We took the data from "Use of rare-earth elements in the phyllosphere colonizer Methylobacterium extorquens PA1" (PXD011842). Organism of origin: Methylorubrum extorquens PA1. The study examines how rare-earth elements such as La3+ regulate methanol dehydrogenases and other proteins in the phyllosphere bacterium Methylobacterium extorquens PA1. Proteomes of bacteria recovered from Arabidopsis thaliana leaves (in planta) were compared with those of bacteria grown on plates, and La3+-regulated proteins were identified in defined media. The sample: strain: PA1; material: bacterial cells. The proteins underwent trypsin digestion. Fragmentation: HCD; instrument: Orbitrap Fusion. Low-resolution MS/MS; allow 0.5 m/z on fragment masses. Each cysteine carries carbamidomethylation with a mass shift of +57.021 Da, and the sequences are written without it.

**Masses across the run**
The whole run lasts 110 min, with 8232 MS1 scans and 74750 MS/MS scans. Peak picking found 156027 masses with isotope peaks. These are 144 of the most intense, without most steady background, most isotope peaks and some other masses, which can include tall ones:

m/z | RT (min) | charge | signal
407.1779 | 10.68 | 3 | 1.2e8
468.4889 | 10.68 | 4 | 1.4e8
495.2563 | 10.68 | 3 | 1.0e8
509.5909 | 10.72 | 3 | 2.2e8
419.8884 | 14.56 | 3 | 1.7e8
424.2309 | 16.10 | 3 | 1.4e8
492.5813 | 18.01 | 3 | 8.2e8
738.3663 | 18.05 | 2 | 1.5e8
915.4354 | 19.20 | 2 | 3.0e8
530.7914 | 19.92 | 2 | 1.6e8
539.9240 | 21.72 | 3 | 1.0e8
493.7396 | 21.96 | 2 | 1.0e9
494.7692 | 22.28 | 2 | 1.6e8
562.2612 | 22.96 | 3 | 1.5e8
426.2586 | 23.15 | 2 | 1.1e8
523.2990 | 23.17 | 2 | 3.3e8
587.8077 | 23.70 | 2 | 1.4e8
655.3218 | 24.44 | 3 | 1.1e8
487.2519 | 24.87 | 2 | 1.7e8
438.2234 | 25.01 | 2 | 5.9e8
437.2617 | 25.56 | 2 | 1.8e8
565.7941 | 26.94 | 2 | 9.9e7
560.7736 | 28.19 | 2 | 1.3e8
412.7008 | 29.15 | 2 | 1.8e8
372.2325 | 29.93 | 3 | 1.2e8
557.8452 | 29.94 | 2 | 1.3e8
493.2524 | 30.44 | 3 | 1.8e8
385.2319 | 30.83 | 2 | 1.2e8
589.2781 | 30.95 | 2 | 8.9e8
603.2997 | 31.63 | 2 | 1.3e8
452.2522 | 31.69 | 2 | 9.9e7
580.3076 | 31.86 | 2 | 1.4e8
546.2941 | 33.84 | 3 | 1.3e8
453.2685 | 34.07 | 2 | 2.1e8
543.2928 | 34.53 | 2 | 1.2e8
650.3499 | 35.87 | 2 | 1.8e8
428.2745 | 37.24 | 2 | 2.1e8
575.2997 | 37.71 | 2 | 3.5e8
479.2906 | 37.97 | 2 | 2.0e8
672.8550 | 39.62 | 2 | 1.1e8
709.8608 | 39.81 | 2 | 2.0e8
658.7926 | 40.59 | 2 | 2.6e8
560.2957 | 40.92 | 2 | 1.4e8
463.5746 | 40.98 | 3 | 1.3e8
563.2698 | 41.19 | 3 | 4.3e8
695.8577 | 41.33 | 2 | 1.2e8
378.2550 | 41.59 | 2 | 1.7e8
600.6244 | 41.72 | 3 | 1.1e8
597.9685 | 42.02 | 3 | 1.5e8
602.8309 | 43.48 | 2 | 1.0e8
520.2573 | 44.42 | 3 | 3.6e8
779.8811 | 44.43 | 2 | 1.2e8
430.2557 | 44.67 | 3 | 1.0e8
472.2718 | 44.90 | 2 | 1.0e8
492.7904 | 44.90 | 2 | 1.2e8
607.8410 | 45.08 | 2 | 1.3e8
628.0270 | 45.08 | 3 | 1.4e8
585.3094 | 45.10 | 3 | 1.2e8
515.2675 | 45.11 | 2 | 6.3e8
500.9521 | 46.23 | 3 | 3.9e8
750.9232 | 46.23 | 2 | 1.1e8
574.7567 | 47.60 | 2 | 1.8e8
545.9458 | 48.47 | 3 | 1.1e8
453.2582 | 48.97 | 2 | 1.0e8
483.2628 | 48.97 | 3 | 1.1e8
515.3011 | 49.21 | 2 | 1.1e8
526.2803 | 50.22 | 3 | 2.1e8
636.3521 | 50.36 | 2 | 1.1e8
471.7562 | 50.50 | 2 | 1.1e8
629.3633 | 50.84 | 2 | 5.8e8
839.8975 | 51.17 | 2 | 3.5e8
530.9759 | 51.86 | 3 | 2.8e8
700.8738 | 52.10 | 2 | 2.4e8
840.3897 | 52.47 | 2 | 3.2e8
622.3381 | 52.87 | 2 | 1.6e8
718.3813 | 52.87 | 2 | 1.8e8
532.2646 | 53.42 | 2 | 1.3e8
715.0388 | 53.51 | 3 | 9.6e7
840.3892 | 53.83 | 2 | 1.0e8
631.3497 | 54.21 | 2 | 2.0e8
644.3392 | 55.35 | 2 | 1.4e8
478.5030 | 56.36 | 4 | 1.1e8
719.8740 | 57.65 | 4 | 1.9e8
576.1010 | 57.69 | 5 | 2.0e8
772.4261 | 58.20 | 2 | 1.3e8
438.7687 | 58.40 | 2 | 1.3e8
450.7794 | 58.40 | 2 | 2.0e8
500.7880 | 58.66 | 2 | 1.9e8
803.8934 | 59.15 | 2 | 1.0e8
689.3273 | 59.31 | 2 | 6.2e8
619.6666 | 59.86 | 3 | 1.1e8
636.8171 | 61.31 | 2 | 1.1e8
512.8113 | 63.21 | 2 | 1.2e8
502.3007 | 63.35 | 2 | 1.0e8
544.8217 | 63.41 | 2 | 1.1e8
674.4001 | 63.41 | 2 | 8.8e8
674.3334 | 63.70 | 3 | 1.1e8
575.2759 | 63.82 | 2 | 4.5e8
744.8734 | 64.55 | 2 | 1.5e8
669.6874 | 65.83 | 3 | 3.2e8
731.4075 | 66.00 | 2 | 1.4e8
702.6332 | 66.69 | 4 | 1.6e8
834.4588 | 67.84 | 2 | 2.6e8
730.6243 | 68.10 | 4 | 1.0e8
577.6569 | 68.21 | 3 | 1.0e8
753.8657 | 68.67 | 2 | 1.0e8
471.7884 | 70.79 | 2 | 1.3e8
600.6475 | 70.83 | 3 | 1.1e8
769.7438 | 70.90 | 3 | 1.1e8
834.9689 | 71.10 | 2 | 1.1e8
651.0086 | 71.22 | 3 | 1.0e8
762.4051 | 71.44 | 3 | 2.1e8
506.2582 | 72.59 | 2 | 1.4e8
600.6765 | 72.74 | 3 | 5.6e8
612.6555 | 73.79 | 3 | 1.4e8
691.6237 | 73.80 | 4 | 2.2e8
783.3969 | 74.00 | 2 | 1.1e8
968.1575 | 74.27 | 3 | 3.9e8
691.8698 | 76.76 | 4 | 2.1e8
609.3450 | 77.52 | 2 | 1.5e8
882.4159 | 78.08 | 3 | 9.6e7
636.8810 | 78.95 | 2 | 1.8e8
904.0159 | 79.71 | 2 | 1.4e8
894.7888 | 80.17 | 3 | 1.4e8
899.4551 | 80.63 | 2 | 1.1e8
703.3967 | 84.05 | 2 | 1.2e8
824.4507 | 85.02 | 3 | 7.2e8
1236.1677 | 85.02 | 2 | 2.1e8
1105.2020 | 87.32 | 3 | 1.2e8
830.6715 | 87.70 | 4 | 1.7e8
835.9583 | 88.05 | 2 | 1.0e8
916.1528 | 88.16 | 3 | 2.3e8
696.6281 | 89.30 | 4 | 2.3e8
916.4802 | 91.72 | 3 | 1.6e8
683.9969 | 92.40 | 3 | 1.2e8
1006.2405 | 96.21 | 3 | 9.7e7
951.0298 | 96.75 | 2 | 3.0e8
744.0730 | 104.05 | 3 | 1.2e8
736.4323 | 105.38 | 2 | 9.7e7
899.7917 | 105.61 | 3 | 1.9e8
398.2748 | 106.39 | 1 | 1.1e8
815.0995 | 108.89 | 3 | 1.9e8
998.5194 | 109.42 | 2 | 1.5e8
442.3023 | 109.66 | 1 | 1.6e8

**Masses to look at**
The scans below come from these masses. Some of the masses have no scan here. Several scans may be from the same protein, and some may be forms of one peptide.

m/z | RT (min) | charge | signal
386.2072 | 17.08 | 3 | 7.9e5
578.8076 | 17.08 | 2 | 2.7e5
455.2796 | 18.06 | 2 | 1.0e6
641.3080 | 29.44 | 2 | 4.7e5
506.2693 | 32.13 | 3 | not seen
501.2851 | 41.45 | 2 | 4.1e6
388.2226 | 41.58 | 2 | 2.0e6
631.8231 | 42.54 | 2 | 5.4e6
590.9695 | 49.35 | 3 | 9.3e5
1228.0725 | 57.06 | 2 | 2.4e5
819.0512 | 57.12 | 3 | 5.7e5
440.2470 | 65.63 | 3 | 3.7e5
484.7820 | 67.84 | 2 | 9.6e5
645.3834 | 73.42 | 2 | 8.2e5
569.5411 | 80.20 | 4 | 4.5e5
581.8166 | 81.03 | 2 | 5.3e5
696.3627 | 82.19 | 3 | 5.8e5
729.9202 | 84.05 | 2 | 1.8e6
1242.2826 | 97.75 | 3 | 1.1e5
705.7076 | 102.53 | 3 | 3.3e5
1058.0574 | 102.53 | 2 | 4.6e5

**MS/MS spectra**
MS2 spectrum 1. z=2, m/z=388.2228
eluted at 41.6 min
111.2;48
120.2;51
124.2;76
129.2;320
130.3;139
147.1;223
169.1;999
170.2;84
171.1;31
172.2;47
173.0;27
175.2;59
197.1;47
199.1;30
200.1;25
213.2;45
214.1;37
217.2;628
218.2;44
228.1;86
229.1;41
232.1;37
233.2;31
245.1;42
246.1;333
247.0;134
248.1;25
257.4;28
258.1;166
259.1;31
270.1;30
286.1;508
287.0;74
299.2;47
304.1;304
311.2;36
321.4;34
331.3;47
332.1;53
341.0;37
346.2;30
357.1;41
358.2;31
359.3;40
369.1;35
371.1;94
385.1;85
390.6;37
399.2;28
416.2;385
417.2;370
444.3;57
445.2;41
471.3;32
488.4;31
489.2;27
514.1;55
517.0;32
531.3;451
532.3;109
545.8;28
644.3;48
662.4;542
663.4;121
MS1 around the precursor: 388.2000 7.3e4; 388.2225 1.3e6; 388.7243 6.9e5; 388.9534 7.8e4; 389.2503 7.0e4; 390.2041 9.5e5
Proposed peptide: IMDGLVK
Estimated confidence: 99%
From: GTP-binding protein (KEC54_10105, A0AAX3WMY4, Methylorubrum extorquens)
Fragment ions:
111.2;48 "?"
120.2;51 "?"
124.2;76 "?"
129.2;320 "y1-H2O"
130.3;139 "?"
147.1;223 "y1"
169.1;999 "?"
170.2;84 "?"
171.1;31 "?"
172.2;47 "?"
173.0;27 "?"
175.2;59 "?"
197.1;47 "?"
199.1;30 "?"
200.1;25 "?"
213.2;45 "?"
214.1;37 "?"
217.2;628 "a2"
218.2;44 "?"
228.1;86 "y2-H2O or b2-NH3"
229.1;41 "?"
232.1;37 "?"
233.2;31 "?"
245.1;42 "b2"
246.1;333 "y2"
247.0;134 "?"
248.1;25 "?"
257.4;28 "?"
258.1;166 "?"
259.1;31 "?"
270.1;30 "?"
286.1;508 "?"
287.0;74 "?"
299.2;47 "?"
304.1;304 "?"
311.2;36 "?"
321.4;34 "?"
331.3;47 "?"
332.1;53 "?"
341.0;37 "?"
346.2;30 "?"
357.1;41 "?"
358.2;31 "?"
359.3;40 "y3"
369.1;35 "?"
371.1;94 "?"
385.1;85 "?"
390.6;37 "?"
399.2;28 "?"
416.2;385 "y4"
417.2;370 "?"
444.3;57 "?"
445.2;41 "?"
471.3;32 "?"
488.4;31 "?"
489.2;27 "?"
514.1;55 "?"
517.0;32 "?"
531.3;451 "y5"
532.3;109 "y5 isotope"
545.8;28 "?"
644.3;48 "?"
662.4;542 "y6"
663.4;121 "y6 isotope"

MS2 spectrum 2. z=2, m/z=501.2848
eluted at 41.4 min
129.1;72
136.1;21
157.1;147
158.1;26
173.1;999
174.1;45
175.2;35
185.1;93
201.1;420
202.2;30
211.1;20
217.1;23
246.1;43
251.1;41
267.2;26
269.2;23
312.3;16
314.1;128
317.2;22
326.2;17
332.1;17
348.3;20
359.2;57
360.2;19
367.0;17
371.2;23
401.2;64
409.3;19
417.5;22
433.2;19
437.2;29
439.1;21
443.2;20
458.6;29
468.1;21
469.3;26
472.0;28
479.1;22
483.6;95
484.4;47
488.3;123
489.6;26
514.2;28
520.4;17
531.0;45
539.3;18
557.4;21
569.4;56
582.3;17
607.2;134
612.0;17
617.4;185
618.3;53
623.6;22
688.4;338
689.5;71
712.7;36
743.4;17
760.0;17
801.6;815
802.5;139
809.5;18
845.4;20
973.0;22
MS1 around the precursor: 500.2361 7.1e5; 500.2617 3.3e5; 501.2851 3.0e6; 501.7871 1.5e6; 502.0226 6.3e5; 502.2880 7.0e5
Proposed peptide: TVLAEEIAR
Estimated confidence: 99%
From: AAA+ ATPase domain-containing protein (TK0001_0669, A0A2N9AIX1, Methylorubrum extorquens)
Fragment ions:
129.1;72 "?"
136.1;21 "?"
157.1;147 "y1-H2O"
158.1;26 "?"
173.1;999 "a2"
174.1;45 "?"
175.2;35 "y1"
185.1;93 "?"
201.1;420 "b2"
202.2;30 "?"
211.1;20 "?"
217.1;23 "?"
246.1;43 "y2"
251.1;41 "?"
267.2;26 "?"
269.2;23 "?"
312.3;16 "?"
314.1;128 "b3"
317.2;22 "?"
326.2;17 "?"
332.1;17 "?"
348.3;20 "?"
359.2;57 "y3"
360.2;19 "y3 isotope"
367.0;17 "?"
371.2;23 "?"
401.2;64 "y7²⁺"
409.3;19 "?"
417.5;22 "?"
433.2;19 "?"
437.2;29 "?"
439.1;21 "?"
443.2;20 "?"
458.6;29 "?"
468.1;21 "?"
469.3;26 "?"
472.0;28 "?"
479.1;22 "?"
483.6;95 "?"
484.4;47 "?"
488.3;123 "y4"
489.6;26 "?"
514.2;28 "?"
520.4;17 "?"
531.0;45 "?"
539.3;18 "?"
557.4;21 "?"
569.4;56 "?"
582.3;17 "?"
607.2;134 "?"
612.0;17 "?"
617.4;185 "y5"
618.3;53 "y5 isotope"
623.6;22 "?"
688.4;338 "y6"
689.5;71 "y6 isotope"
712.7;36 "?"
743.4;17 "?"
760.0;17 "?"
801.6;815 "y7"
802.5;139 "y7 isotope"
809.5;18 "?"
845.4;20 "?"
973.0;22 "?"

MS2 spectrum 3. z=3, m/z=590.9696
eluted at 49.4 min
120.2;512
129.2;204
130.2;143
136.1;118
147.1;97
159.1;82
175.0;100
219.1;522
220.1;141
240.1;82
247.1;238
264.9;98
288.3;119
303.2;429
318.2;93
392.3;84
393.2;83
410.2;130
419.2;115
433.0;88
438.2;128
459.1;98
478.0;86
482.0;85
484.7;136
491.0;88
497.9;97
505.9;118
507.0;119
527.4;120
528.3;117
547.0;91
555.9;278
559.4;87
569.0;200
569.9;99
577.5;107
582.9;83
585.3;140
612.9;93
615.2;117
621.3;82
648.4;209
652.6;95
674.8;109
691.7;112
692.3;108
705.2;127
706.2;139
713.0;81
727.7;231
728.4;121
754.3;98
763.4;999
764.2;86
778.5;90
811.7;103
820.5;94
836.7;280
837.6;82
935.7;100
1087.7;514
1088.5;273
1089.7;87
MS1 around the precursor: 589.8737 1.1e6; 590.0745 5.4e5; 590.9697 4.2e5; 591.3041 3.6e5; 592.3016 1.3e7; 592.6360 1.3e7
Proposed peptide: VFAAGTHPTAIWTDQR
Estimated confidence: 75%
From: Putative glutamate--cysteine ligase 2 (KEC54_26625, A0AAX3WEC7, Methylorubrum extorquens), if the peptide is right
Fragment ions:
120.2;512 "imm. F"
129.2;204 "?"
130.2;143 "?"
136.1;118 "?"
147.1;97 "?"
159.1;82 "imm. W"
175.0;100 "y1"
219.1;522 "a2"
220.1;141 "?"
240.1;82 "?"
247.1;238 "b2"
264.9;98 "?"
288.3;119 "?"
303.2;429 "y2"
318.2;93 "b3"
392.3;84 "?"
393.2;83 "?"
410.2;130 "?"
419.2;115 "?"
433.0;88 "?"
438.2;128 "?"
459.1;98 "?"
478.0;86 "?"
482.0;85 "?"
484.7;136 "?"
491.0;88 "?"
497.9;97 "?"
505.9;118 "?"
507.0;119 "?"
527.4;120 "?"
528.3;117 "?"
547.0;91 "?"
555.9;278 "?"
559.4;87 "?"
569.0;200 "?"
569.9;99 "?"
577.5;107 "?"
582.9;83 "?"
585.3;140 "precursor-H2O³⁺"
612.9;93 "y10²⁺"
615.2;117 "?"
621.3;82 "?"
648.4;209 "?"
652.6;95 "?"
674.8;109 "?"
691.7;112 "?"
692.3;108 "?"
705.2;127 "y5"
706.2;139 "?"
713.0;81 "?"
727.7;231 "y13²⁺"
728.4;121 "?"
754.3;98 "?"
763.4;999 "?"
764.2;86 "?"
778.5;90 "?"
811.7;103 "?"
820.5;94 "?"
836.7;280 "y15²⁺"
837.6;82 "?"
935.7;100 "?"
1087.7;514 "y9"
1088.5;273 "y9 isotope"
1089.7;87 "?"

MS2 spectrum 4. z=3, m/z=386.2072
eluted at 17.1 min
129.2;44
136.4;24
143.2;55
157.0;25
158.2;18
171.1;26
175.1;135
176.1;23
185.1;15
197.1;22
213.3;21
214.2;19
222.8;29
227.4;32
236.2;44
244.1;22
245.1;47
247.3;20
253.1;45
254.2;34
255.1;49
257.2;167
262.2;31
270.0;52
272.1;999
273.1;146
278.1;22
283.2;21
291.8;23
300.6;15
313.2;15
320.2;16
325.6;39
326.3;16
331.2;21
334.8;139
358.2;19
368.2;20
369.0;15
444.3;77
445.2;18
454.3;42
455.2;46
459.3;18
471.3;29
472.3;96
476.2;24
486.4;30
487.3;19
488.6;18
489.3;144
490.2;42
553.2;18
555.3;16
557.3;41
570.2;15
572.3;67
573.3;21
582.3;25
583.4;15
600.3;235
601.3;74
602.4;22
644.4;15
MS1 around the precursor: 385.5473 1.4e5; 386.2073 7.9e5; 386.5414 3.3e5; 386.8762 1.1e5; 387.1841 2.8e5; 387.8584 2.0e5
Proposed peptide: LRDSQLGDPR
Estimated confidence: 99%
From: AAA+ ATPase domain-containing protein (TK0001_0669, A0A2N9AIX1, Methylorubrum extorquens)
Fragment ions:
129.2;44 "?"
136.4;24 "?"
143.2;55 "?"
157.0;25 "?"
158.2;18 "?"
171.1;26 "?"
175.1;135 "y1"
176.1;23 "?"
185.1;15 "?"
197.1;22 "?"
213.3;21 "?"
214.2;19 "?"
222.8;29 "?"
227.4;32 "?"
236.2;44 "?"
244.1;22 "?"
245.1;47 "?"
247.3;20 "?"
253.1;45 "?"
254.2;34 "?"
255.1;49 "?"
257.2;167 "?"
262.2;31 "?"
270.0;52 "?"
272.1;999 "y2"
273.1;146 "?"
278.1;22 "?"
283.2;21 "?"
291.8;23 "?"
300.6;15 "?"
313.2;15 "?"
320.2;16 "?"
325.6;39 "?"
326.3;16 "?"
331.2;21 "?"
334.8;139 "?"
358.2;19 "?"
368.2;20 "?"
369.0;15 "?"
444.3;77 "?"
445.2;18 "?"
454.3;42 "b4-H2O"
455.2;46 "b4-NH3"
459.3;18 "?"
471.3;29 "?"
472.3;96 "b4"
476.2;24 "?"
486.4;30 "?"
487.3;19 "?"
488.6;18 "?"
489.3;144 "?"
490.2;42 "?"
553.2;18 "?"
555.3;16 "?"
557.3;41 "y5"
570.2;15 "?"
572.3;67 "?"
573.3;21 "?"
582.3;25 "b5-H2O"
583.4;15 "?"
600.3;235 "b5"
601.3;74 "b5 isotope"
602.4;22 "?"
644.4;15 "?"

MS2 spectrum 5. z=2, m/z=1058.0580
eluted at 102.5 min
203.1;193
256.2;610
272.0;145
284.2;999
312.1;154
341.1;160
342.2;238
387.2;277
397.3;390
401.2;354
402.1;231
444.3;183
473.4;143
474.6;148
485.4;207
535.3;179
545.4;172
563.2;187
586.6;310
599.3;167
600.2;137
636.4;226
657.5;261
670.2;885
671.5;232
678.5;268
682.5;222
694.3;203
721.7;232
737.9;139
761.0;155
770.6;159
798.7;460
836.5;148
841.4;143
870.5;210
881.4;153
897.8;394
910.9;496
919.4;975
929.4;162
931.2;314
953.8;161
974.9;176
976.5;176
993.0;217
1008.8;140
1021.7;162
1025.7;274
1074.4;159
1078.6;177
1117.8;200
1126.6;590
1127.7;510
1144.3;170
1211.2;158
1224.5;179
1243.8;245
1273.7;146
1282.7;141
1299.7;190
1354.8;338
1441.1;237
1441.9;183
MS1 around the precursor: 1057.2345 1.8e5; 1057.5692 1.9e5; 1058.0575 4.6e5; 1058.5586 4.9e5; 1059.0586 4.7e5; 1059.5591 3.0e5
Proposed peptide: FMPWISNLTQVQGPDILR
Estimated confidence: 99%
From: GTP-binding protein (KEC54_10105, A0AAX3WMY4, Methylorubrum extorquens)
Fragment ions:
203.1;193 "?"
256.2;610 "?"
272.0;145 "?"
284.2;999 "?"
312.1;154 "?"
341.1;160 "?"
342.2;238 "?"
387.2;277 "?"
397.3;390 "?"
401.2;354 "y3"
402.1;231 "?"
444.3;183 "?"
473.4;143 "?"
474.6;148 "?"
485.4;207 "?"
535.3;179 "?"
545.4;172 "?"
563.2;187 "?"
586.6;310 "?"
599.3;167 "?"
600.2;137 "?"
636.4;226 "?"
657.5;261 "b5-H2O"
670.2;885 "y6"
671.5;232 "?"
678.5;268 "?"
682.5;222 "?"
694.3;203 "?"
721.7;232 "?"
737.9;139 "?"
761.0;155 "?"
770.6;159 "?"
798.7;460 "y7"
836.5;148 "?"
841.4;143 "?"
870.5;210 "y15²⁺"
881.4;153 "?"
897.8;394 "y8"
910.9;496 "?"
919.4;975 "y16²⁺"
929.4;162 "?"
931.2;314 "?"
953.8;161 "?"
974.9;176 "?"
976.5;176 "?"
993.0;217 "?"
1008.8;140 "?"
1021.7;162 "?"
1025.7;274 "y9"
1074.4;159 "?"
1078.6;177 "?"
1117.8;200 "?"
1126.6;590 "y10"
1127.7;510 "y10 isotope"
1144.3;170 "?"
1211.2;158 "?"
1224.5;179 "?"
1243.8;245 "?"
1273.7;146 "?"
1282.7;141 "?"
1299.7;190 "b11-H2O"
1354.8;338 "?"
1441.1;237 "y13"
1441.9;183 "y13 isotope"

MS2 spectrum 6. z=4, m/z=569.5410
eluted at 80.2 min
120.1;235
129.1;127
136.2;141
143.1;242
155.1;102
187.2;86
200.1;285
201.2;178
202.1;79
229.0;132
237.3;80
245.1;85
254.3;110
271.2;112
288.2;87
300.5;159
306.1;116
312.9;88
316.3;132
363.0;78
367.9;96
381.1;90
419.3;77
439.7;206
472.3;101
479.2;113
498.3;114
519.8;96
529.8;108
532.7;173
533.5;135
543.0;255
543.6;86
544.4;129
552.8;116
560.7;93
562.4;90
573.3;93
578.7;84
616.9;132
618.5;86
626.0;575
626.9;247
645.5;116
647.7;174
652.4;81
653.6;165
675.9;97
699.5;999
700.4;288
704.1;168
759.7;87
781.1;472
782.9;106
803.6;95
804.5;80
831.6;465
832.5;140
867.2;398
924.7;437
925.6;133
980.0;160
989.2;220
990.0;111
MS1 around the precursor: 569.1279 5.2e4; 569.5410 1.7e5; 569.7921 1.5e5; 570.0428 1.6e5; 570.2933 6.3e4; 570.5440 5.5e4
Proposed peptide: AGAVEDATYFWWHIRPSIR
Estimated confidence: 99%
From: Putative glutamate--cysteine ligase 2 (KEC54_26625, A0AAX3WEC7, Methylorubrum extorquens)
Fragment ions:
120.1;235 "imm. F"
129.1;127 "b2"
136.2;141 "imm. Y"
143.1;242 "?"
155.1;102 "?"
187.2;86 "?"
200.1;285 "b3"
201.2;178 "?"
202.1;79 "?"
229.0;132 "?"
237.3;80 "?"
245.1;85 "?"
254.3;110 "?"
271.2;112 "y2-NH3 or a4"
288.2;87 "y2"
300.5;159 "?"
306.1;116 "?"
312.9;88 "?"
316.3;132 "?"
363.0;78 "?"
367.9;96 "?"
381.1;90 "?"
419.3;77 "?"
439.7;206 "b9²⁺ or y7²⁺"
472.3;101 "y4"
479.2;113 "?"
498.3;114 "?"
519.8;96 "?"
529.8;108 "?"
532.7;173 "?"
533.5;135 "?"
543.0;255 "?"
543.6;86 "?"
544.4;129 "?"
552.8;116 "?"
560.7;93 "?"
562.4;90 "?"
573.3;93 "?"
578.7;84 "?"
616.9;132 "y14³⁺ or y9-H2O²⁺"
618.5;86 "?"
626.0;575 "y9²⁺"
626.9;247 "?"
645.5;116 "?"
647.7;174 "?"
652.4;81 "?"
653.6;165 "?"
675.9;97 "?"
699.5;999 "y10²⁺ or b12²⁺"
700.4;288 "?"
704.1;168 "?"
759.7;87 "?"
781.1;472 "y11²⁺"
782.9;106 "?"
803.6;95 "?"
804.5;80 "?"
831.6;465 "y12²⁺"
832.5;140 "?"
867.2;398 "y13²⁺"
924.7;437 "y14²⁺"
925.6;133 "?"
980.0;160 "?"
989.2;220 "y15²⁺"
990.0;111 "?"

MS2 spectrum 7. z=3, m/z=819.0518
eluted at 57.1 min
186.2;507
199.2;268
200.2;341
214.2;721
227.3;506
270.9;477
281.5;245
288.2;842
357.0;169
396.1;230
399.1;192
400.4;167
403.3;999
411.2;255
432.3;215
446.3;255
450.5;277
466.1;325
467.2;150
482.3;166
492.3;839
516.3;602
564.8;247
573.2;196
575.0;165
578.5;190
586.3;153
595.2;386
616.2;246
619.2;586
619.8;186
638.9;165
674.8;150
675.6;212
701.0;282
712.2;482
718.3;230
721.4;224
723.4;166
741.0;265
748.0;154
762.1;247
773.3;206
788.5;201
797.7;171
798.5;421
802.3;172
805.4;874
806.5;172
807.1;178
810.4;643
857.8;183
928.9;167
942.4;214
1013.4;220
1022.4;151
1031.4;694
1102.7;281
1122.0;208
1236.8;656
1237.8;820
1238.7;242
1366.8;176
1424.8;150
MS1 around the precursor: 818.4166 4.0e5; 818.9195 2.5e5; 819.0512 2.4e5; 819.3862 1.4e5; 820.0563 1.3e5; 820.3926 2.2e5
Proposed peptide: AQAGSSAPAPLSEADAPEPTDPYGR
Estimated confidence: 90%
From: a variant or close relative of Putative UDP-glucose 4-epimerase (TK0001_3896, A0A2N9AT63, Methylorubrum extorquens)
Fragment ions:
186.2;507 "?"
199.2;268 "?"
200.2;341 "b2"
214.2;721 "y2-H2O"
227.3;506 "?"
270.9;477 "?"
281.5;245 "?"
288.2;842 "?"
357.0;169 "?"
396.1;230 "?"
399.1;192 "?"
400.4;167 "?"
403.3;999 "y7²⁺"
411.2;255 "?"
432.3;215 "?"
446.3;255 "?"
450.5;277 "?"
466.1;325 "?"
467.2;150 "?"
482.3;166 "?"
492.3;839 "y4"
516.3;602 "y9²⁺"
564.8;247 "?"
573.2;196 "b7"
575.0;165 "?"
578.5;190 "?"
586.3;153 "?"
595.2;386 "?"
616.2;246 "?"
619.2;586 "?"
619.8;186 "b14²⁺"
638.9;165 "?"
674.8;150 "?"
675.6;212 "?"
701.0;282 "?"
712.2;482 "?"
718.3;230 "?"
721.4;224 "?"
723.4;166 "b9-H2O"
741.0;265 "?"
748.0;154 "?"
762.1;247 "?"
773.3;206 "?"
788.5;201 "?"
797.7;171 "?"
798.5;421 "?"
802.3;172 "?"
805.4;874 "y7"
806.5;172 "y7 isotope"
807.1;178 "?"
810.4;643 "?"
857.8;183 "y16²⁺"
928.9;167 "?"
942.4;214 "y18²⁺"
1013.4;220 "y9-H2O"
1022.4;151 "?"
1031.4;694 "y9 or b22²⁺"
1102.7;281 "y10"
1122.0;208 "?"
1236.8;656 "?"
1237.8;820 "?"
1238.7;242 "?"
1366.8;176 "?"
1424.8;150 "b16"

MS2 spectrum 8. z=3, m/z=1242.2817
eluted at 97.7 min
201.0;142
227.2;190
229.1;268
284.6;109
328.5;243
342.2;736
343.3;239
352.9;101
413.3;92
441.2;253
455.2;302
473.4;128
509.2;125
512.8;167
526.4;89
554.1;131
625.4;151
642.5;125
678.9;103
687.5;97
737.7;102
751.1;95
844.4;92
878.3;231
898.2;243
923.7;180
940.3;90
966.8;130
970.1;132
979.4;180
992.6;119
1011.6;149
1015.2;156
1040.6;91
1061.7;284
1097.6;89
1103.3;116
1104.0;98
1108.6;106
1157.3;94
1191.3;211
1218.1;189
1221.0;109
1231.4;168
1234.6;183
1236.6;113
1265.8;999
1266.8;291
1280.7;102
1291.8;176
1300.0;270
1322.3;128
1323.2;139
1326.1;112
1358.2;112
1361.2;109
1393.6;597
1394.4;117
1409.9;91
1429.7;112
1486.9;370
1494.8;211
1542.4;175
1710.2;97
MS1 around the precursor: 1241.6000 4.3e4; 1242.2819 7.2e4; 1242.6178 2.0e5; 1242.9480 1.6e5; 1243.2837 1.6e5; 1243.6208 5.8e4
Proposed peptide: LLDLVAEDAAALGCNAQIAHALTITECGSSADGQIR
Estimated confidence: 90%
From: Putative glutamate--cysteine ligase 2 (KEC54_26625, A0AAX3WEC7, Methylorubrum extorquens)
Fragment ions:
201.0;142 "?"
227.2;190 "b2"
229.1;268 "?"
284.6;109 "?"
328.5;243 "?"
342.2;736 "b3"
343.3;239 "?"
352.9;101 "?"
413.3;92 "?"
441.2;253 "?"
455.2;302 "b4"
473.4;128 "y4"
509.2;125 "?"
512.8;167 "?"
526.4;89 "?"
554.1;131 "?"
625.4;151 "b6"
642.5;125 "?"
678.9;103 "?"
687.5;97 "?"
737.7;102 "?"
751.1;95 "?"
844.4;92 "y24³⁺"
878.3;231 "?"
898.2;243 "?"
923.7;180 "?"
940.3;90 "b9"
966.8;130 "?"
970.1;132 "?"
979.4;180 "?"
992.6;119 "?"
1011.6;149 "b10"
1015.2;156 "b20-H2O²⁺"
1040.6;91 "?"
1061.7;284 "?"
1097.6;89 "?"
1103.3;116 "?"
1104.0;98 "?"
1108.6;106 "?"
1157.3;94 "y22²⁺"
1191.3;211 "?"
1218.1;189 "?"
1221.0;109 "?"
1231.4;168 "?"
1234.6;183 "b13-H2O"
1236.6;113 "precursor-H2O³⁺"
1265.8;999 "y24²⁺"
1266.8;291 "?"
1280.7;102 "y12"
1291.8;176 "?"
1300.0;270 "?"
1322.3;128 "y25²⁺"
1323.2;139 "?"
1326.1;112 "?"
1358.2;112 "?"
1361.2;109 "?"
1393.6;597 "y13"
1394.4;117 "y13 isotope"
1409.9;91 "?"
1429.7;112 "?"
1486.9;370 "?"
1494.8;211 "y14"
1542.4;175 "?"
1710.2;97 "?"

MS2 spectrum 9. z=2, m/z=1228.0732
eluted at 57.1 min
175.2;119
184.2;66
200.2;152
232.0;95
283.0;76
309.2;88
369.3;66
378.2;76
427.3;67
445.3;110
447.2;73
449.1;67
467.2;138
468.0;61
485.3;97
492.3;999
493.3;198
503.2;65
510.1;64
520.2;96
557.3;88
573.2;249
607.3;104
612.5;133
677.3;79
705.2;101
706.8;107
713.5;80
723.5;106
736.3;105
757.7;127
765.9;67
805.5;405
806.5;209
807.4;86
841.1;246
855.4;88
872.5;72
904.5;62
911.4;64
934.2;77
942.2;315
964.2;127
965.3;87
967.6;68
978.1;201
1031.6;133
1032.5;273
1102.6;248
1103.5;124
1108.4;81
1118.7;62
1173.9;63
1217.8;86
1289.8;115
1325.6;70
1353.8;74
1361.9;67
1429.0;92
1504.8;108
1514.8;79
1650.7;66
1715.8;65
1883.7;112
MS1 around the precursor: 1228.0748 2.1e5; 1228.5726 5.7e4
Same neutral mass as scan 7, in a different charge state and at about the same time. The peaks in common include that scan's b2, b7, y4, y7, y10 and y18²⁺.
Proposed peptide: AQAGSSAPAPLSEADAPEPTDPYGR
Estimated confidence: 99%
From: a variant or close relative of Putative UDP-glucose 4-epimerase (TK0001_3896, A0A2N9AT63, Methylorubrum extorquens)
Fragment ions:
175.2;119 "y1"
184.2;66 "?"
200.2;152 "b2"
232.0;95 "?"
283.0;76 "?"
309.2;88 "?"
369.3;66 "?"
378.2;76 "y3-NH3"
427.3;67 "?"
445.3;110 "?"
447.2;73 "?"
449.1;67 "?"
467.2;138 "?"
468.0;61 "?"
485.3;97 "b6-NH3"
492.3;999 "y4"
493.3;198 "y4 isotope"
503.2;65 "?"
510.1;64 "?"
520.2;96 "?"
557.3;88 "?"
573.2;249 "b7"
607.3;104 "y5"
612.5;133 "?"
677.3;79 "?"
705.2;101 "?"
706.8;107 "?"
713.5;80 "a9"
723.5;106 "b9-H2O"
736.3;105 "?"
757.7;127 "?"
765.9;67 "?"
805.5;405 "y7"
806.5;209 "y7 isotope"
807.4;86 "?"
841.1;246 "?"
855.4;88 "?"
872.5;72 "?"
904.5;62 "?"
911.4;64 "?"
934.2;77 "?"
942.2;315 "y18²⁺"
964.2;127 "?"
965.3;87 "?"
967.6;68 "?"
978.1;201 "?"
1031.6;133 "y9"
1032.5;273 "?"
1102.6;248 "y10"
1103.5;124 "y10 isotope"
1108.4;81 "?"
1118.7;62 "?"
1173.9;63 "?"
1217.8;86 "?"
1289.8;115 "?"
1325.6;70 "a15"
1353.8;74 "b15"
1361.9;67 "?"
1429.0;92 "?"
1504.8;108 "y14"
1514.8;79 "?"
1650.7;66 "b18"
1715.8;65 "?"
1883.7;112 "?"

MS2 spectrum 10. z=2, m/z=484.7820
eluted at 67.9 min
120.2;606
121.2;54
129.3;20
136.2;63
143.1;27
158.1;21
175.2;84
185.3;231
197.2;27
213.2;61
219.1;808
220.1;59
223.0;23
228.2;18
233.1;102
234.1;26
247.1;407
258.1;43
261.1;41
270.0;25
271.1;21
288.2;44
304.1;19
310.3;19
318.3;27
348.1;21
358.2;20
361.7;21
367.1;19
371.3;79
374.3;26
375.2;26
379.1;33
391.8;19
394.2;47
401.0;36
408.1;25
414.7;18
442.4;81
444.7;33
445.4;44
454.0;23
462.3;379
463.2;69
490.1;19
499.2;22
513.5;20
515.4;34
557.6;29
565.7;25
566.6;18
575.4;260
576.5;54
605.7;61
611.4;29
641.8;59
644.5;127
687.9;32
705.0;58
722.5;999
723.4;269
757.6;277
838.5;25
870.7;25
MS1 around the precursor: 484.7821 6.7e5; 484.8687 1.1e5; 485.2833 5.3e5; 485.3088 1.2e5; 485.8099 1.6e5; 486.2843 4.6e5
Proposed peptide: FVFLSSIR
Estimated confidence: 99%
From: Putative UDP-glucose 4-epimerase (TK0001_3896, A0A2N9AT63, Methylorubrum extorquens)
Fragment ions:
120.2;606 "?"
121.2;54 "?"
129.3;20 "?"
136.2;63 "?"
143.1;27 "?"
158.1;21 "y1-NH3"
175.2;84 "y1"
185.3;231 "?"
197.2;27 "?"
213.2;61 "?"
219.1;808 "a2"
220.1;59 "?"
223.0;23 "?"
228.2;18 "?"
233.1;102 "?"
234.1;26 "?"
247.1;407 "b2"
258.1;43 "?"
261.1;41 "?"
270.0;25 "?"
271.1;21 "?"
288.2;44 "y2"
304.1;19 "?"
310.3;19 "?"
318.3;27 "?"
348.1;21 "?"
358.2;20 "?"
361.7;21 "?"
367.1;19 "?"
371.3;79 "?"
374.3;26 "?"
375.2;26 "y3"
379.1;33 "?"
391.8;19 "?"
394.2;47 "b3"
401.0;36 "?"
408.1;25 "?"
414.7;18 "?"
442.4;81 "?"
444.7;33 "?"
445.4;44 "?"
454.0;23 "?"
462.3;379 "y4"
463.2;69 "y4 isotope"
490.1;19 "?"
499.2;22 "?"
513.5;20 "?"
515.4;34 "?"
557.6;29 "?"
565.7;25 "?"
566.6;18 "?"
575.4;260 "y5"
576.5;54 "y5 isotope"
605.7;61 "?"
611.4;29 "?"
641.8;59 "?"
644.5;127 "?"
687.9;32 "?"
705.0;58 "?"
722.5;999 "y6"
723.4;269 "y6 isotope"
757.6;277 "?"
838.5;25 "?"
870.7;25 "?"

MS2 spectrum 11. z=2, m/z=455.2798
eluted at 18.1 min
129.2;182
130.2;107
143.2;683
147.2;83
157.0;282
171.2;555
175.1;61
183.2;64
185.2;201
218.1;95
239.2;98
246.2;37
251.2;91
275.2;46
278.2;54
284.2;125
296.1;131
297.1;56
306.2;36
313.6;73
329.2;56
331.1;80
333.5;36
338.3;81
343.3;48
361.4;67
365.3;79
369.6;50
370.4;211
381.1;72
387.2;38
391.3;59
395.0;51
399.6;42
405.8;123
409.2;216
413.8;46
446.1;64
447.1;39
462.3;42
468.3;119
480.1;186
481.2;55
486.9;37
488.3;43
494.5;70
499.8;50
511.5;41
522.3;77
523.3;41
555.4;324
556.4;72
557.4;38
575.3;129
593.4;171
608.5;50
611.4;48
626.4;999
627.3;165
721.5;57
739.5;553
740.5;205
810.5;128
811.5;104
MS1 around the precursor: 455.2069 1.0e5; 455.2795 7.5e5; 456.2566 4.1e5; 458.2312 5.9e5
Proposed peptide: VAIASHLAK
Estimated confidence: 99%
From: Uncharacterized protein (KEC54_23950, A0AAX3WFV1, Methylorubrum extorquens)
Fragment ions:
129.2;182 "y1-H2O"
130.2;107 "?"
143.2;683 "a2"
147.2;83 "y1"
157.0;282 "?"
171.2;555 "b2"
175.1;61 "?"
183.2;64 "?"
185.2;201 "?"
218.1;95 "y2"
239.2;98 "?"
246.2;37 "?"
251.2;91 "?"
275.2;46 "?"
278.2;54 "y5²⁺"
284.2;125 "b3"
296.1;131 "?"
297.1;56 "?"
306.2;36 "?"
313.6;73 "?"
329.2;56 "?"
331.1;80 "y3"
333.5;36 "?"
338.3;81 "?"
343.3;48 "?"
361.4;67 "?"
365.3;79 "?"
369.6;50 "?"
370.4;211 "y7²⁺"
381.1;72 "?"
387.2;38 "?"
391.3;59 "?"
395.0;51 "?"
399.6;42 "?"
405.8;123 "y8²⁺"
409.2;216 "?"
413.8;46 "?"
446.1;64 "?"
447.1;39 "?"
462.3;42 "?"
468.3;119 "y4"
480.1;186 "?"
481.2;55 "?"
486.9;37 "?"
488.3;43 "?"
494.5;70 "?"
499.8;50 "?"
511.5;41 "?"
522.3;77 "?"
523.3;41 "?"
555.4;324 "y5"
556.4;72 "y5 isotope"
557.4;38 "?"
575.3;129 "?"
593.4;171 "?"
608.5;50 "y6-H2O"
611.4;48 "?"
626.4;999 "y6"
627.3;165 "y6 isotope"
721.5;57 "y7-H2O"
739.5;553 "y7"
740.5;205 "y7 isotope"
810.5;128 "y8"
811.5;104 "?"

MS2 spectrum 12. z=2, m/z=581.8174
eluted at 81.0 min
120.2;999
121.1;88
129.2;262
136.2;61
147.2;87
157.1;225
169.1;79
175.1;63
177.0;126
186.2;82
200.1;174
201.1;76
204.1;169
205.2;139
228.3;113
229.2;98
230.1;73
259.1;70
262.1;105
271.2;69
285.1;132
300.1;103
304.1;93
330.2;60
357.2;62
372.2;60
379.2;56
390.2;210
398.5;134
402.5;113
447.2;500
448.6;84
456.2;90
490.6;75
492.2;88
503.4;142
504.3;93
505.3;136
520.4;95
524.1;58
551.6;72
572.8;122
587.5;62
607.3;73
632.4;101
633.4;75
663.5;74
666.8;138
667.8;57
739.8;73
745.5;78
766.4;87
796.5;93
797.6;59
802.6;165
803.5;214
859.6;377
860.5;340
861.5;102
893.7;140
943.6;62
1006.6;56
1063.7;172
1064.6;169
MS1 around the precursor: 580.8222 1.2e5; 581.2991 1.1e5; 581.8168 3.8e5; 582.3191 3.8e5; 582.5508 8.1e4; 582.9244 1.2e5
Proposed peptide: VGFGGLELWGK
Estimated confidence: 99%
From: Uncharacterized protein (KEC54_23950, A0AAX3WFV1, Methylorubrum extorquens)
Fragment ions:
120.2;999 "imm. F"
121.1;88 "?"
129.2;262 "a2 or y1-H2O"
136.2;61 "?"
147.2;87 "y1"
157.1;225 "b2"
169.1;79 "?"
175.1;63 "?"
177.0;126 "?"
186.2;82 "y2-H2O"
200.1;174 "?"
201.1;76 "?"
204.1;169 "y2"
205.2;139 "?"
228.3;113 "?"
229.2;98 "?"
230.1;73 "?"
259.1;70 "?"
262.1;105 "?"
271.2;69 "?"
285.1;132 "?"
300.1;103 "?"
304.1;93 "b3"
330.2;60 "?"
357.2;62 "?"
372.2;60 "y3-H2O"
379.2;56 "?"
390.2;210 "y3"
398.5;134 "?"
402.5;113 "?"
447.2;500 "?"
448.6;84 "?"
456.2;90 "?"
490.6;75 "?"
492.2;88 "?"
503.4;142 "y4"
504.3;93 "?"
505.3;136 "?"
520.4;95 "?"
524.1;58 "?"
551.6;72 "?"
572.8;122 "precursor-H2O²⁺"
587.5;62 "?"
607.3;73 "?"
632.4;101 "y5"
633.4;75 "?"
663.5;74 "?"
666.8;138 "?"
667.8;57 "?"
739.8;73 "?"
745.5;78 "?"
766.4;87 "?"
796.5;93 "?"
797.6;59 "?"
802.6;165 "y7"
803.5;214 "?"
859.6;377 "y8"
860.5;340 "?"
861.5;102 "?"
893.7;140 "?"
943.6;62 "?"
1006.6;56 "y9"
1063.7;172 "y10"
1064.6;169 "?"

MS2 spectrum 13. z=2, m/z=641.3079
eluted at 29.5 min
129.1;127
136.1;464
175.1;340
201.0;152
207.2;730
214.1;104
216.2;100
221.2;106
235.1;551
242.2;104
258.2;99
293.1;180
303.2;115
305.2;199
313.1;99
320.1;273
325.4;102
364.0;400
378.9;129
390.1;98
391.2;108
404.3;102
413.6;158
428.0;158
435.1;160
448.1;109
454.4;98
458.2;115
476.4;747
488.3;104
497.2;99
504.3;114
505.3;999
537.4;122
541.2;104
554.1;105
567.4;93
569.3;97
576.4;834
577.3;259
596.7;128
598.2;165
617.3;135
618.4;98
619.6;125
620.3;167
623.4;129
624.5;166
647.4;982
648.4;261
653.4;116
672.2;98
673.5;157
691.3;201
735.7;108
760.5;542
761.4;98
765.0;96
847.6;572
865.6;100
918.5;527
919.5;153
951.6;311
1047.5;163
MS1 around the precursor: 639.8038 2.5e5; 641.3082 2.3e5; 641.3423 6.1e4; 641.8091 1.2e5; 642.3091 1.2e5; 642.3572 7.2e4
Proposed peptide: AYEASLAAGGSER
Estimated confidence: 99%
From: Putative glutamate--cysteine ligase 2 (KEC54_26625, A0AAX3WEC7, Methylorubrum extorquens)
Fragment ions:
129.1;127 "?"
136.1;464 "imm. Y"
175.1;340 "y1"
201.0;152 "?"
207.2;730 "a2"
214.1;104 "?"
216.2;100 "?"
221.2;106 "?"
235.1;551 "b2"
242.2;104 "?"
258.2;99 "?"
293.1;180 "?"
303.2;115 "?"
305.2;199 "?"
313.1;99 "?"
320.1;273 "?"
325.4;102 "?"
364.0;400 "b3"
378.9;129 "?"
390.1;98 "?"
391.2;108 "y3"
404.3;102 "?"
413.6;158 "?"
428.0;158 "?"
435.1;160 "b4"
448.1;109 "y4"
454.4;98 "?"
458.2;115 "?"
476.4;747 "?"
488.3;104 "y5-NH3"
497.2;99 "?"
504.3;114 "b5-H2O"
505.3;999 "y5"
537.4;122 "?"
541.2;104 "?"
554.1;105 "?"
567.4;93 "?"
569.3;97 "?"
576.4;834 "y6"
577.3;259 "y6 isotope"
596.7;128 "?"
598.2;165 "?"
617.3;135 "b6-H2O"
618.4;98 "?"
619.6;125 "?"
620.3;167 "?"
623.4;129 "?"
624.5;166 "?"
647.4;982 "y7"
648.4;261 "y7 isotope"
653.4;116 "?"
672.2;98 "?"
673.5;157 "?"
691.3;201 "?"
735.7;108 "?"
760.5;542 "y8"
761.4;98 "y8 isotope"
765.0;96 "?"
847.6;572 "y9"
865.6;100 "?"
918.5;527 "y10"
919.5;153 "y10 isotope"
951.6;311 "?"
1047.5;163 "y11"

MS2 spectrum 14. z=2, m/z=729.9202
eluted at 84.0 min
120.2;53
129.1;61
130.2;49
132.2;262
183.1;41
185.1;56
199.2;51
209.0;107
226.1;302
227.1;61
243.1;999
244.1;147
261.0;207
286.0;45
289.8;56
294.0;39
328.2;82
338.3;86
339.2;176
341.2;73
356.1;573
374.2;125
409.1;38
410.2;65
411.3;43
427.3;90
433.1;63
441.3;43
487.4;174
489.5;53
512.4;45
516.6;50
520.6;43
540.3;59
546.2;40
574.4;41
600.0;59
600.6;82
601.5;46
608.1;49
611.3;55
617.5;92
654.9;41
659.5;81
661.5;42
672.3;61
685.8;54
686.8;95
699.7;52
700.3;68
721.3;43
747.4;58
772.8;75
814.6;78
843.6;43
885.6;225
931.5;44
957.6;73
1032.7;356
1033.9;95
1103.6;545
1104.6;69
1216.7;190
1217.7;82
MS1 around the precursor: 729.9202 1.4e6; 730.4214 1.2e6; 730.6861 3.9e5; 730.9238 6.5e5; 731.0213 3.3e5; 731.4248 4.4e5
Proposed peptide: NQIAFADVILLNK
Estimated confidence: 99%
From: GTP-binding protein (KEC54_10105, A0AAX3WMY4, Methylorubrum extorquens)
Fragment ions:
120.2;53 "imm. F"
129.1;61 "y1-H2O"
130.2;49 "?"
132.2;262 "?"
183.1;41 "?"
185.1;56 "?"
199.2;51 "?"
209.0;107 "?"
226.1;302 "b2-NH3"
227.1;61 "?"
243.1;999 "b2"
244.1;147 "?"
261.0;207 "y2"
286.0;45 "?"
289.8;56 "?"
294.0;39 "?"
328.2;82 "a3"
338.3;86 "b3-H2O"
339.2;176 "b3-NH3"
341.2;73 "?"
356.1;573 "b3"
374.2;125 "y3"
409.1;38 "?"
410.2;65 "b4-NH3"
411.3;43 "?"
427.3;90 "b4"
433.1;63 "?"
441.3;43 "?"
487.4;174 "y4"
489.5;53 "?"
512.4;45 "?"
516.6;50 "?"
520.6;43 "?"
540.3;59 "?"
546.2;40 "a5"
574.4;41 "b5"
600.0;59 "?"
600.6;82 "y5"
601.5;46 "?"
608.1;49 "?"
611.3;55 "?"
617.5;92 "?"
654.9;41 "?"
659.5;81 "?"
661.5;42 "?"
672.3;61 "?"
685.8;54 "?"
686.8;95 "?"
699.7;52 "y6"
700.3;68 "?"
721.3;43 "?"
747.4;58 "?"
772.8;75 "?"
814.6;78 "y7"
843.6;43 "?"
885.6;225 "y8"
931.5;44 "?"
957.6;73 "?"
1032.7;356 "y9"
1033.9;95 "?"
1103.6;545 "y10"
1104.6;69 "y10 isotope"
1216.7;190 "y11"
1217.7;82 "y11 isotope"

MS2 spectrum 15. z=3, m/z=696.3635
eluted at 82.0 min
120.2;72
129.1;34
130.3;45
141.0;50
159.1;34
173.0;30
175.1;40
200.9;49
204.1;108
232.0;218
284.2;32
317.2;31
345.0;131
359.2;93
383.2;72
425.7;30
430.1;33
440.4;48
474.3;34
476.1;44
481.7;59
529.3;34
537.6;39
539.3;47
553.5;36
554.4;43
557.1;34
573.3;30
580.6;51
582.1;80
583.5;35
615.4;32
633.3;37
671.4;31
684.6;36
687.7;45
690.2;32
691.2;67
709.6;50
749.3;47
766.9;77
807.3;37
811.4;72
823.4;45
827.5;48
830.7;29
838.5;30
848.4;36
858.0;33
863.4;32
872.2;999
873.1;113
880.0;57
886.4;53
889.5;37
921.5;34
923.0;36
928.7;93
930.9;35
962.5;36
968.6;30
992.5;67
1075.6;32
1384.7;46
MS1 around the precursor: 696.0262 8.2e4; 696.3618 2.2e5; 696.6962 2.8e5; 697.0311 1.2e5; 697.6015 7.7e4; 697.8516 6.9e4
Proposed peptide: CAIPLDQVLDRNAFDLAR
Estimated confidence: 99%
From: GTP-binding protein (KEC54_10105, A0AAX3WMY4, Methylorubrum extorquens)
Fragment ions:
120.2;72 "imm. F"
129.1;34 "?"
130.3;45 "?"
141.0;50 "?"
159.1;34 "?"
173.0;30 "?"
175.1;40 "y1"
200.9;49 "?"
204.1;108 "a2"
232.0;218 "b2"
284.2;32 "?"
317.2;31 "a3"
345.0;131 "b3"
359.2;93 "y3"
383.2;72 "?"
425.7;30 "?"
430.1;33 "?"
440.4;48 "?"
474.3;34 "y4"
476.1;44 "?"
481.7;59 "?"
529.3;34 "?"
537.6;39 "?"
539.3;47 "y9²⁺"
553.5;36 "?"
554.4;43 "?"
557.1;34 "?"
573.3;30 "?"
580.6;51 "?"
582.1;80 "?"
583.5;35 "?"
615.4;32 "?"
633.3;37 "?"
671.4;31 "?"
684.6;36 "?"
687.7;45 "?"
690.2;32 "?"
691.2;67 "?"
709.6;50 "y12²⁺"
749.3;47 "?"
766.9;77 "y13²⁺"
807.3;37 "b14²⁺"
811.4;72 "?"
823.4;45 "y14²⁺"
827.5;48 "?"
830.7;29 "?"
838.5;30 "?"
848.4;36 "?"
858.0;33 "?"
863.4;32 "?"
872.2;999 "y15²⁺"
873.1;113 "?"
880.0;57 "?"
886.4;53 "?"
889.5;37 "?"
921.5;34 "b16²⁺"
923.0;36 "?"
928.7;93 "y16²⁺"
930.9;35 "?"
962.5;36 "y8"
968.6;30 "?"
992.5;67 "?"
1075.6;32 "?"
1384.7;46 "?"

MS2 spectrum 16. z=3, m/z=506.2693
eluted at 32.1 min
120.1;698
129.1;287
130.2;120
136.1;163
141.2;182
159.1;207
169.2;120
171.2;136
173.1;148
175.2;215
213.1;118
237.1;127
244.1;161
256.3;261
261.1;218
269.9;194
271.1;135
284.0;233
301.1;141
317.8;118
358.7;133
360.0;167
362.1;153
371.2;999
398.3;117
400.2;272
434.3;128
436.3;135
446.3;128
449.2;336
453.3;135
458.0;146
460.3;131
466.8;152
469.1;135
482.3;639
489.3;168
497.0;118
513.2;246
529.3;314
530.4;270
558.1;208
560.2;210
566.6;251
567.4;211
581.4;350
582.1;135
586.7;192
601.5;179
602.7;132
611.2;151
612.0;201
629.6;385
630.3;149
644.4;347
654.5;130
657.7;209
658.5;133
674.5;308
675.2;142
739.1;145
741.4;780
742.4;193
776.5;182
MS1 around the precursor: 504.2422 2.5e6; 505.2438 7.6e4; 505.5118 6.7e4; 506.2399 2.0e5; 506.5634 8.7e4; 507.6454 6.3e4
Proposed peptide: CKGIVAFPDEPKR
Estimated confidence: 95%
From: GTP-binding protein (KEC54_10105, A0AAX3WMY4, Methylorubrum extorquens)
Fragment ions:
120.1;698 "imm. F"
129.1;287 "?"
130.2;120 "?"
136.1;163 "?"
141.2;182 "?"
159.1;207 "?"
169.2;120 "?"
171.2;136 "?"
173.1;148 "?"
175.2;215 "y1"
213.1;118 "?"
237.1;127 "?"
244.1;161 "?"
256.3;261 "?"
261.1;218 "?"
269.9;194 "?"
271.1;135 "?"
284.0;233 "?"
301.1;141 "?"
317.8;118 "?"
358.7;133 "?"
360.0;167 "?"
362.1;153 "?"
371.2;999 "y6²⁺"
398.3;117 "?"
400.2;272 "y3"
434.3;128 "?"
436.3;135 "?"
446.3;128 "?"
449.2;336 "?"
453.3;135 "?"
458.0;146 "?"
460.3;131 "?"
466.8;152 "?"
469.1;135 "?"
482.3;639 "?"
489.3;168 "?"
497.0;118 "?"
513.2;246 "?"
529.3;314 "y4"
530.4;270 "?"
558.1;208 "?"
560.2;210 "?"
566.6;251 "?"
567.4;211 "?"
581.4;350 "?"
582.1;135 "?"
586.7;192 "?"
601.5;179 "?"
602.7;132 "?"
611.2;151 "?"
612.0;201 "?"
629.6;385 "?"
630.3;149 "?"
644.4;347 "y5"
654.5;130 "?"
657.7;209 "?"
658.5;133 "?"
674.5;308 "?"
675.2;142 "?"
739.1;145 "?"
741.4;780 "y6"
742.4;193 "y6 isotope"
776.5;182 "b7"

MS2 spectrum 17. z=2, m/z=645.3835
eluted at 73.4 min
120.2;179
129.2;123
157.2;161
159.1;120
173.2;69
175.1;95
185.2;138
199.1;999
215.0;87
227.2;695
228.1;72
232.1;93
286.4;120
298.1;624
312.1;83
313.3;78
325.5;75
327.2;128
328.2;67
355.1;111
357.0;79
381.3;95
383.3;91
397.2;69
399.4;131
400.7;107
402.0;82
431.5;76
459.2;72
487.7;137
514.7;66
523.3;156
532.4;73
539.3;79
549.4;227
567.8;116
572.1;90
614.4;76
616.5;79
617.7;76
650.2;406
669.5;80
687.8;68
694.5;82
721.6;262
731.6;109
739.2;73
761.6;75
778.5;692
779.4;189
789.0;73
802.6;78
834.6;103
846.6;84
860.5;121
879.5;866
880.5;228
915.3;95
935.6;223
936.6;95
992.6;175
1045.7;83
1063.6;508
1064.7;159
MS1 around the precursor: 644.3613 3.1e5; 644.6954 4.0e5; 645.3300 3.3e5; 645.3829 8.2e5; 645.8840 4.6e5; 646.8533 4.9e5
Proposed peptide: LIALTGATGFIGR
Estimated confidence: 99%
From: Putative UDP-glucose 4-epimerase (TK0001_3896, A0A2N9AT63, Methylorubrum extorquens)
Fragment ions:
120.2;179 "imm. F"
129.2;123 "?"
157.2;161 "y1-H2O"
159.1;120 "?"
173.2;69 "?"
175.1;95 "y1"
185.2;138 "?"
199.1;999 "a2"
215.0;87 "?"
227.2;695 "b2"
228.1;72 "?"
232.1;93 "y2"
286.4;120 "?"
298.1;624 "b3"
312.1;83 "?"
313.3;78 "?"
325.5;75 "?"
327.2;128 "y3-H2O"
328.2;67 "?"
355.1;111 "?"
357.0;79 "?"
381.3;95 "?"
383.3;91 "a4"
397.2;69 "?"
399.4;131 "?"
400.7;107 "?"
402.0;82 "?"
431.5;76 "?"
459.2;72 "?"
487.7;137 "?"
514.7;66 "?"
523.3;156 "?"
532.4;73 "?"
539.3;79 "?"
549.4;227 "y5"
567.8;116 "?"
572.1;90 "?"
614.4;76 "?"
616.5;79 "?"
617.7;76 "?"
650.2;406 "?"
669.5;80 "?"
687.8;68 "?"
694.5;82 "?"
721.6;262 "?"
731.6;109 "?"
739.2;73 "?"
761.6;75 "?"
778.5;692 "y8"
779.4;189 "y8 isotope"
789.0;73 "?"
802.6;78 "?"
834.6;103 "?"
846.6;84 "?"
860.5;121 "?"
879.5;866 "y9"
880.5;228 "y9 isotope"
915.3;95 "?"
935.6;223 "?"
936.6;95 "?"
992.6;175 "y10"
1045.7;83 "y11-H2O"
1063.6;508 "y11"
1064.7;159 "y11 isotope"

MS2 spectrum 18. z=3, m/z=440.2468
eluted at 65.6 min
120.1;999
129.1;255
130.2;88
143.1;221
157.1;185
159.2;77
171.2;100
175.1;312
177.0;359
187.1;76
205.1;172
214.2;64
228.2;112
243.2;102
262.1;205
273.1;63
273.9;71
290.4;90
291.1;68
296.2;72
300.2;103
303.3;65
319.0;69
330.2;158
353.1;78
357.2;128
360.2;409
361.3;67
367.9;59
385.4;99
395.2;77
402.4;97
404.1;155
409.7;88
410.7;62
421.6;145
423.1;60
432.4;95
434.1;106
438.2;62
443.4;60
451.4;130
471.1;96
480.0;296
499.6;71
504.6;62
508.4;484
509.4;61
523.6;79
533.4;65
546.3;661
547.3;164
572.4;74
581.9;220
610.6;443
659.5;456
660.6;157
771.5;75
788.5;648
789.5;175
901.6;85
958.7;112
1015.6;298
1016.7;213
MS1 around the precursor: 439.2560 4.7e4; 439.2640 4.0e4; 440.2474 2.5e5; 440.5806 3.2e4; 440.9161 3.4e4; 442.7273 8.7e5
Compared with scan 12, this peptide measures about 156.10 Da heavier. The peaks in common include scan 12's b2. Shifted by that mass: scan 12's y1 to 303.3 (y2 here), y2 to 360.2 (y3 here), y3 to 546.3 (y4 here), y4 to 659.5 (y5 here), y5 to 788.5 (y6 here).
Proposed peptide: VGFGGLELWGKR
Estimated confidence: 99%
From: Uncharacterized protein (KEC54_23950, A0AAX3WFV1, Methylorubrum extorquens)
Fragment ions:
120.1;999 "imm. F"
129.1;255 "a2"
130.2;88 "?"
143.1;221 "?"
157.1;185 "b2"
159.2;77 "imm. W"
171.2;100 "?"
175.1;312 "y1"
177.0;359 "?"
187.1;76 "?"
205.1;172 "?"
214.2;64 "?"
228.2;112 "?"
243.2;102 "?"
262.1;205 "?"
273.1;63 "?"
273.9;71 "y4²⁺"
290.4;90 "?"
291.1;68 "?"
296.2;72 "?"
300.2;103 "?"
303.3;65 "y2"
319.0;69 "?"
330.2;158 "y5²⁺"
353.1;78 "?"
357.2;128 "?"
360.2;409 "y3"
361.3;67 "b4"
367.9;59 "?"
385.4;99 "?"
395.2;77 "?"
402.4;97 "?"
404.1;155 "?"
409.7;88 "?"
410.7;62 "?"
421.6;145 "?"
423.1;60 "?"
432.4;95 "?"
434.1;106 "?"
438.2;62 "?"
443.4;60 "?"
451.4;130 "y7²⁺"
471.1;96 "?"
480.0;296 "y8²⁺"
499.6;71 "?"
504.6;62 "?"
508.4;484 "y9²⁺"
509.4;61 "?"
523.6;79 "?"
533.4;65 "?"
546.3;661 "y4"
547.3;164 "y4 isotope"
572.4;74 "?"
581.9;220 "y10²⁺"
610.6;443 "y11²⁺"
659.5;456 "y5"
660.6;157 "y5 isotope"
771.5;75 "y6-NH3"
788.5;648 "y6"
789.5;175 "y6 isotope"
901.6;85 "y7"
958.7;112 "y8"
1015.6;298 "y9"
1016.7;213 "?"

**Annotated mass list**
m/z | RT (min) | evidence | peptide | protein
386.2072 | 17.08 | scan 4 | LRDSQLGDPR | AAA+ ATPase domain-containing protein (A0A2N9AIX1)
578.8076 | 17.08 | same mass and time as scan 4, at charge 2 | LRDSQLGDPR | AAA+ ATPase domain-containing protein (A0A2N9AIX1)
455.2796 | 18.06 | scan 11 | VAIASHLAK | Uncharacterized protein (A0AAX3WFV1)
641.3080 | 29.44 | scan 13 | AYEASLAAGGSER | Putative glutamate--cysteine ligase 2 (A0AAX3WEC7)
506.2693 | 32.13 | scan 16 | CKGIVAFPDEPKR | GTP-binding protein (A0AAX3WMY4)
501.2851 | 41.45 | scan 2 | TVLAEEIAR | AAA+ ATPase domain-containing protein (A0A2N9AIX1)
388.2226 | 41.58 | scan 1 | IMDGLVK | GTP-binding protein (A0AAX3WMY4)
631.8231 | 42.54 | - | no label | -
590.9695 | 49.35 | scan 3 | VFAAGTHPTAIWTDQR (uncertain) | Putative glutamate--cysteine ligase 2 (A0AAX3WEC7), if the peptide is right
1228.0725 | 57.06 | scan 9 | AQAGSSAPAPLSEADAPEPTDPYGR | a variant or close relative of Putative UDP-glucose 4-epimerase (A0A2N9AT63)
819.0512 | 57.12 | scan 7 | AQAGSSAPAPLSEADAPEPTDPYGR | a variant or close relative of Putative UDP-glucose 4-epimerase (A0A2N9AT63)
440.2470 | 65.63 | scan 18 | VGFGGLELWGKR | Uncharacterized protein (A0AAX3WFV1)
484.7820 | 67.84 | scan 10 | FVFLSSIR | Putative UDP-glucose 4-epimerase (A0A2N9AT63)
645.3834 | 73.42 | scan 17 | LIALTGATGFIGR | Putative UDP-glucose 4-epimerase (A0A2N9AT63)
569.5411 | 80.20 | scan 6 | AGAVEDATYFWWHIRPSIR | Putative glutamate--cysteine ligase 2 (A0AAX3WEC7)
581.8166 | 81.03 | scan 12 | VGFGGLELWGK | Uncharacterized protein (A0AAX3WFV1)
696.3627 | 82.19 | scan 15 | CAIPLDQVLDRNAFDLAR | GTP-binding protein (A0AAX3WMY4)
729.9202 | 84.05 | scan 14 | NQIAFADVILLNK | GTP-binding protein (A0AAX3WMY4)
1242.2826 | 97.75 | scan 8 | LLDLVAEDAAALGCNAQIAHALTITECGSSADGQIR | Putative glutamate--cysteine ligase 2 (A0AAX3WEC7)
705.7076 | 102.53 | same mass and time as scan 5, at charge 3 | FMPWISNLTQVQGPDILR | GTP-binding protein (A0AAX3WMY4)
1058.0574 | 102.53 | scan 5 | FMPWISNLTQVQGPDILR | GTP-binding protein (A0AAX3WMY4)

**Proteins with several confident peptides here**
- Scans 1, 5, 14, 15 and 16: 5 peptides of GTP-binding protein (KEC54_10105, A0AAX3WMY4, Methylorubrum extorquens). These scans cover residues 85-91, 152-164, 195-212 and 249-279 of its 328 residues.
- Scans 2 and 4: 2 peptides of AAA+ ATPase domain-containing protein (TK0001_0669, A0A2N9AIX1, Methylorubrum extorquens). These scans cover residues 40-48 and 78-87 of its 283 residues.
- Scans 6, 8 and 13: 3 peptides of Putative glutamate--cysteine ligase 2 (KEC54_26625, A0AAX3WEC7, Methylorubrum extorquens). These scans cover residues 206-224 and 308-356 of its 375 residues. Scan 3 may belong here too.
- Scans 7, 9, 10 and 17: 3 peptides of Putative UDP-glucose 4-epimerase (TK0001_3896, A0A2N9AT63, Methylorubrum extorquens) or of its close relatives.
- Scans 11, 12 and 18: 3 peptides of Uncharacterized protein (KEC54_23950, A0AAX3WFV1, Methylorubrum extorquens). These scans cover residues 110-118 and 154-165 of its 196 residues.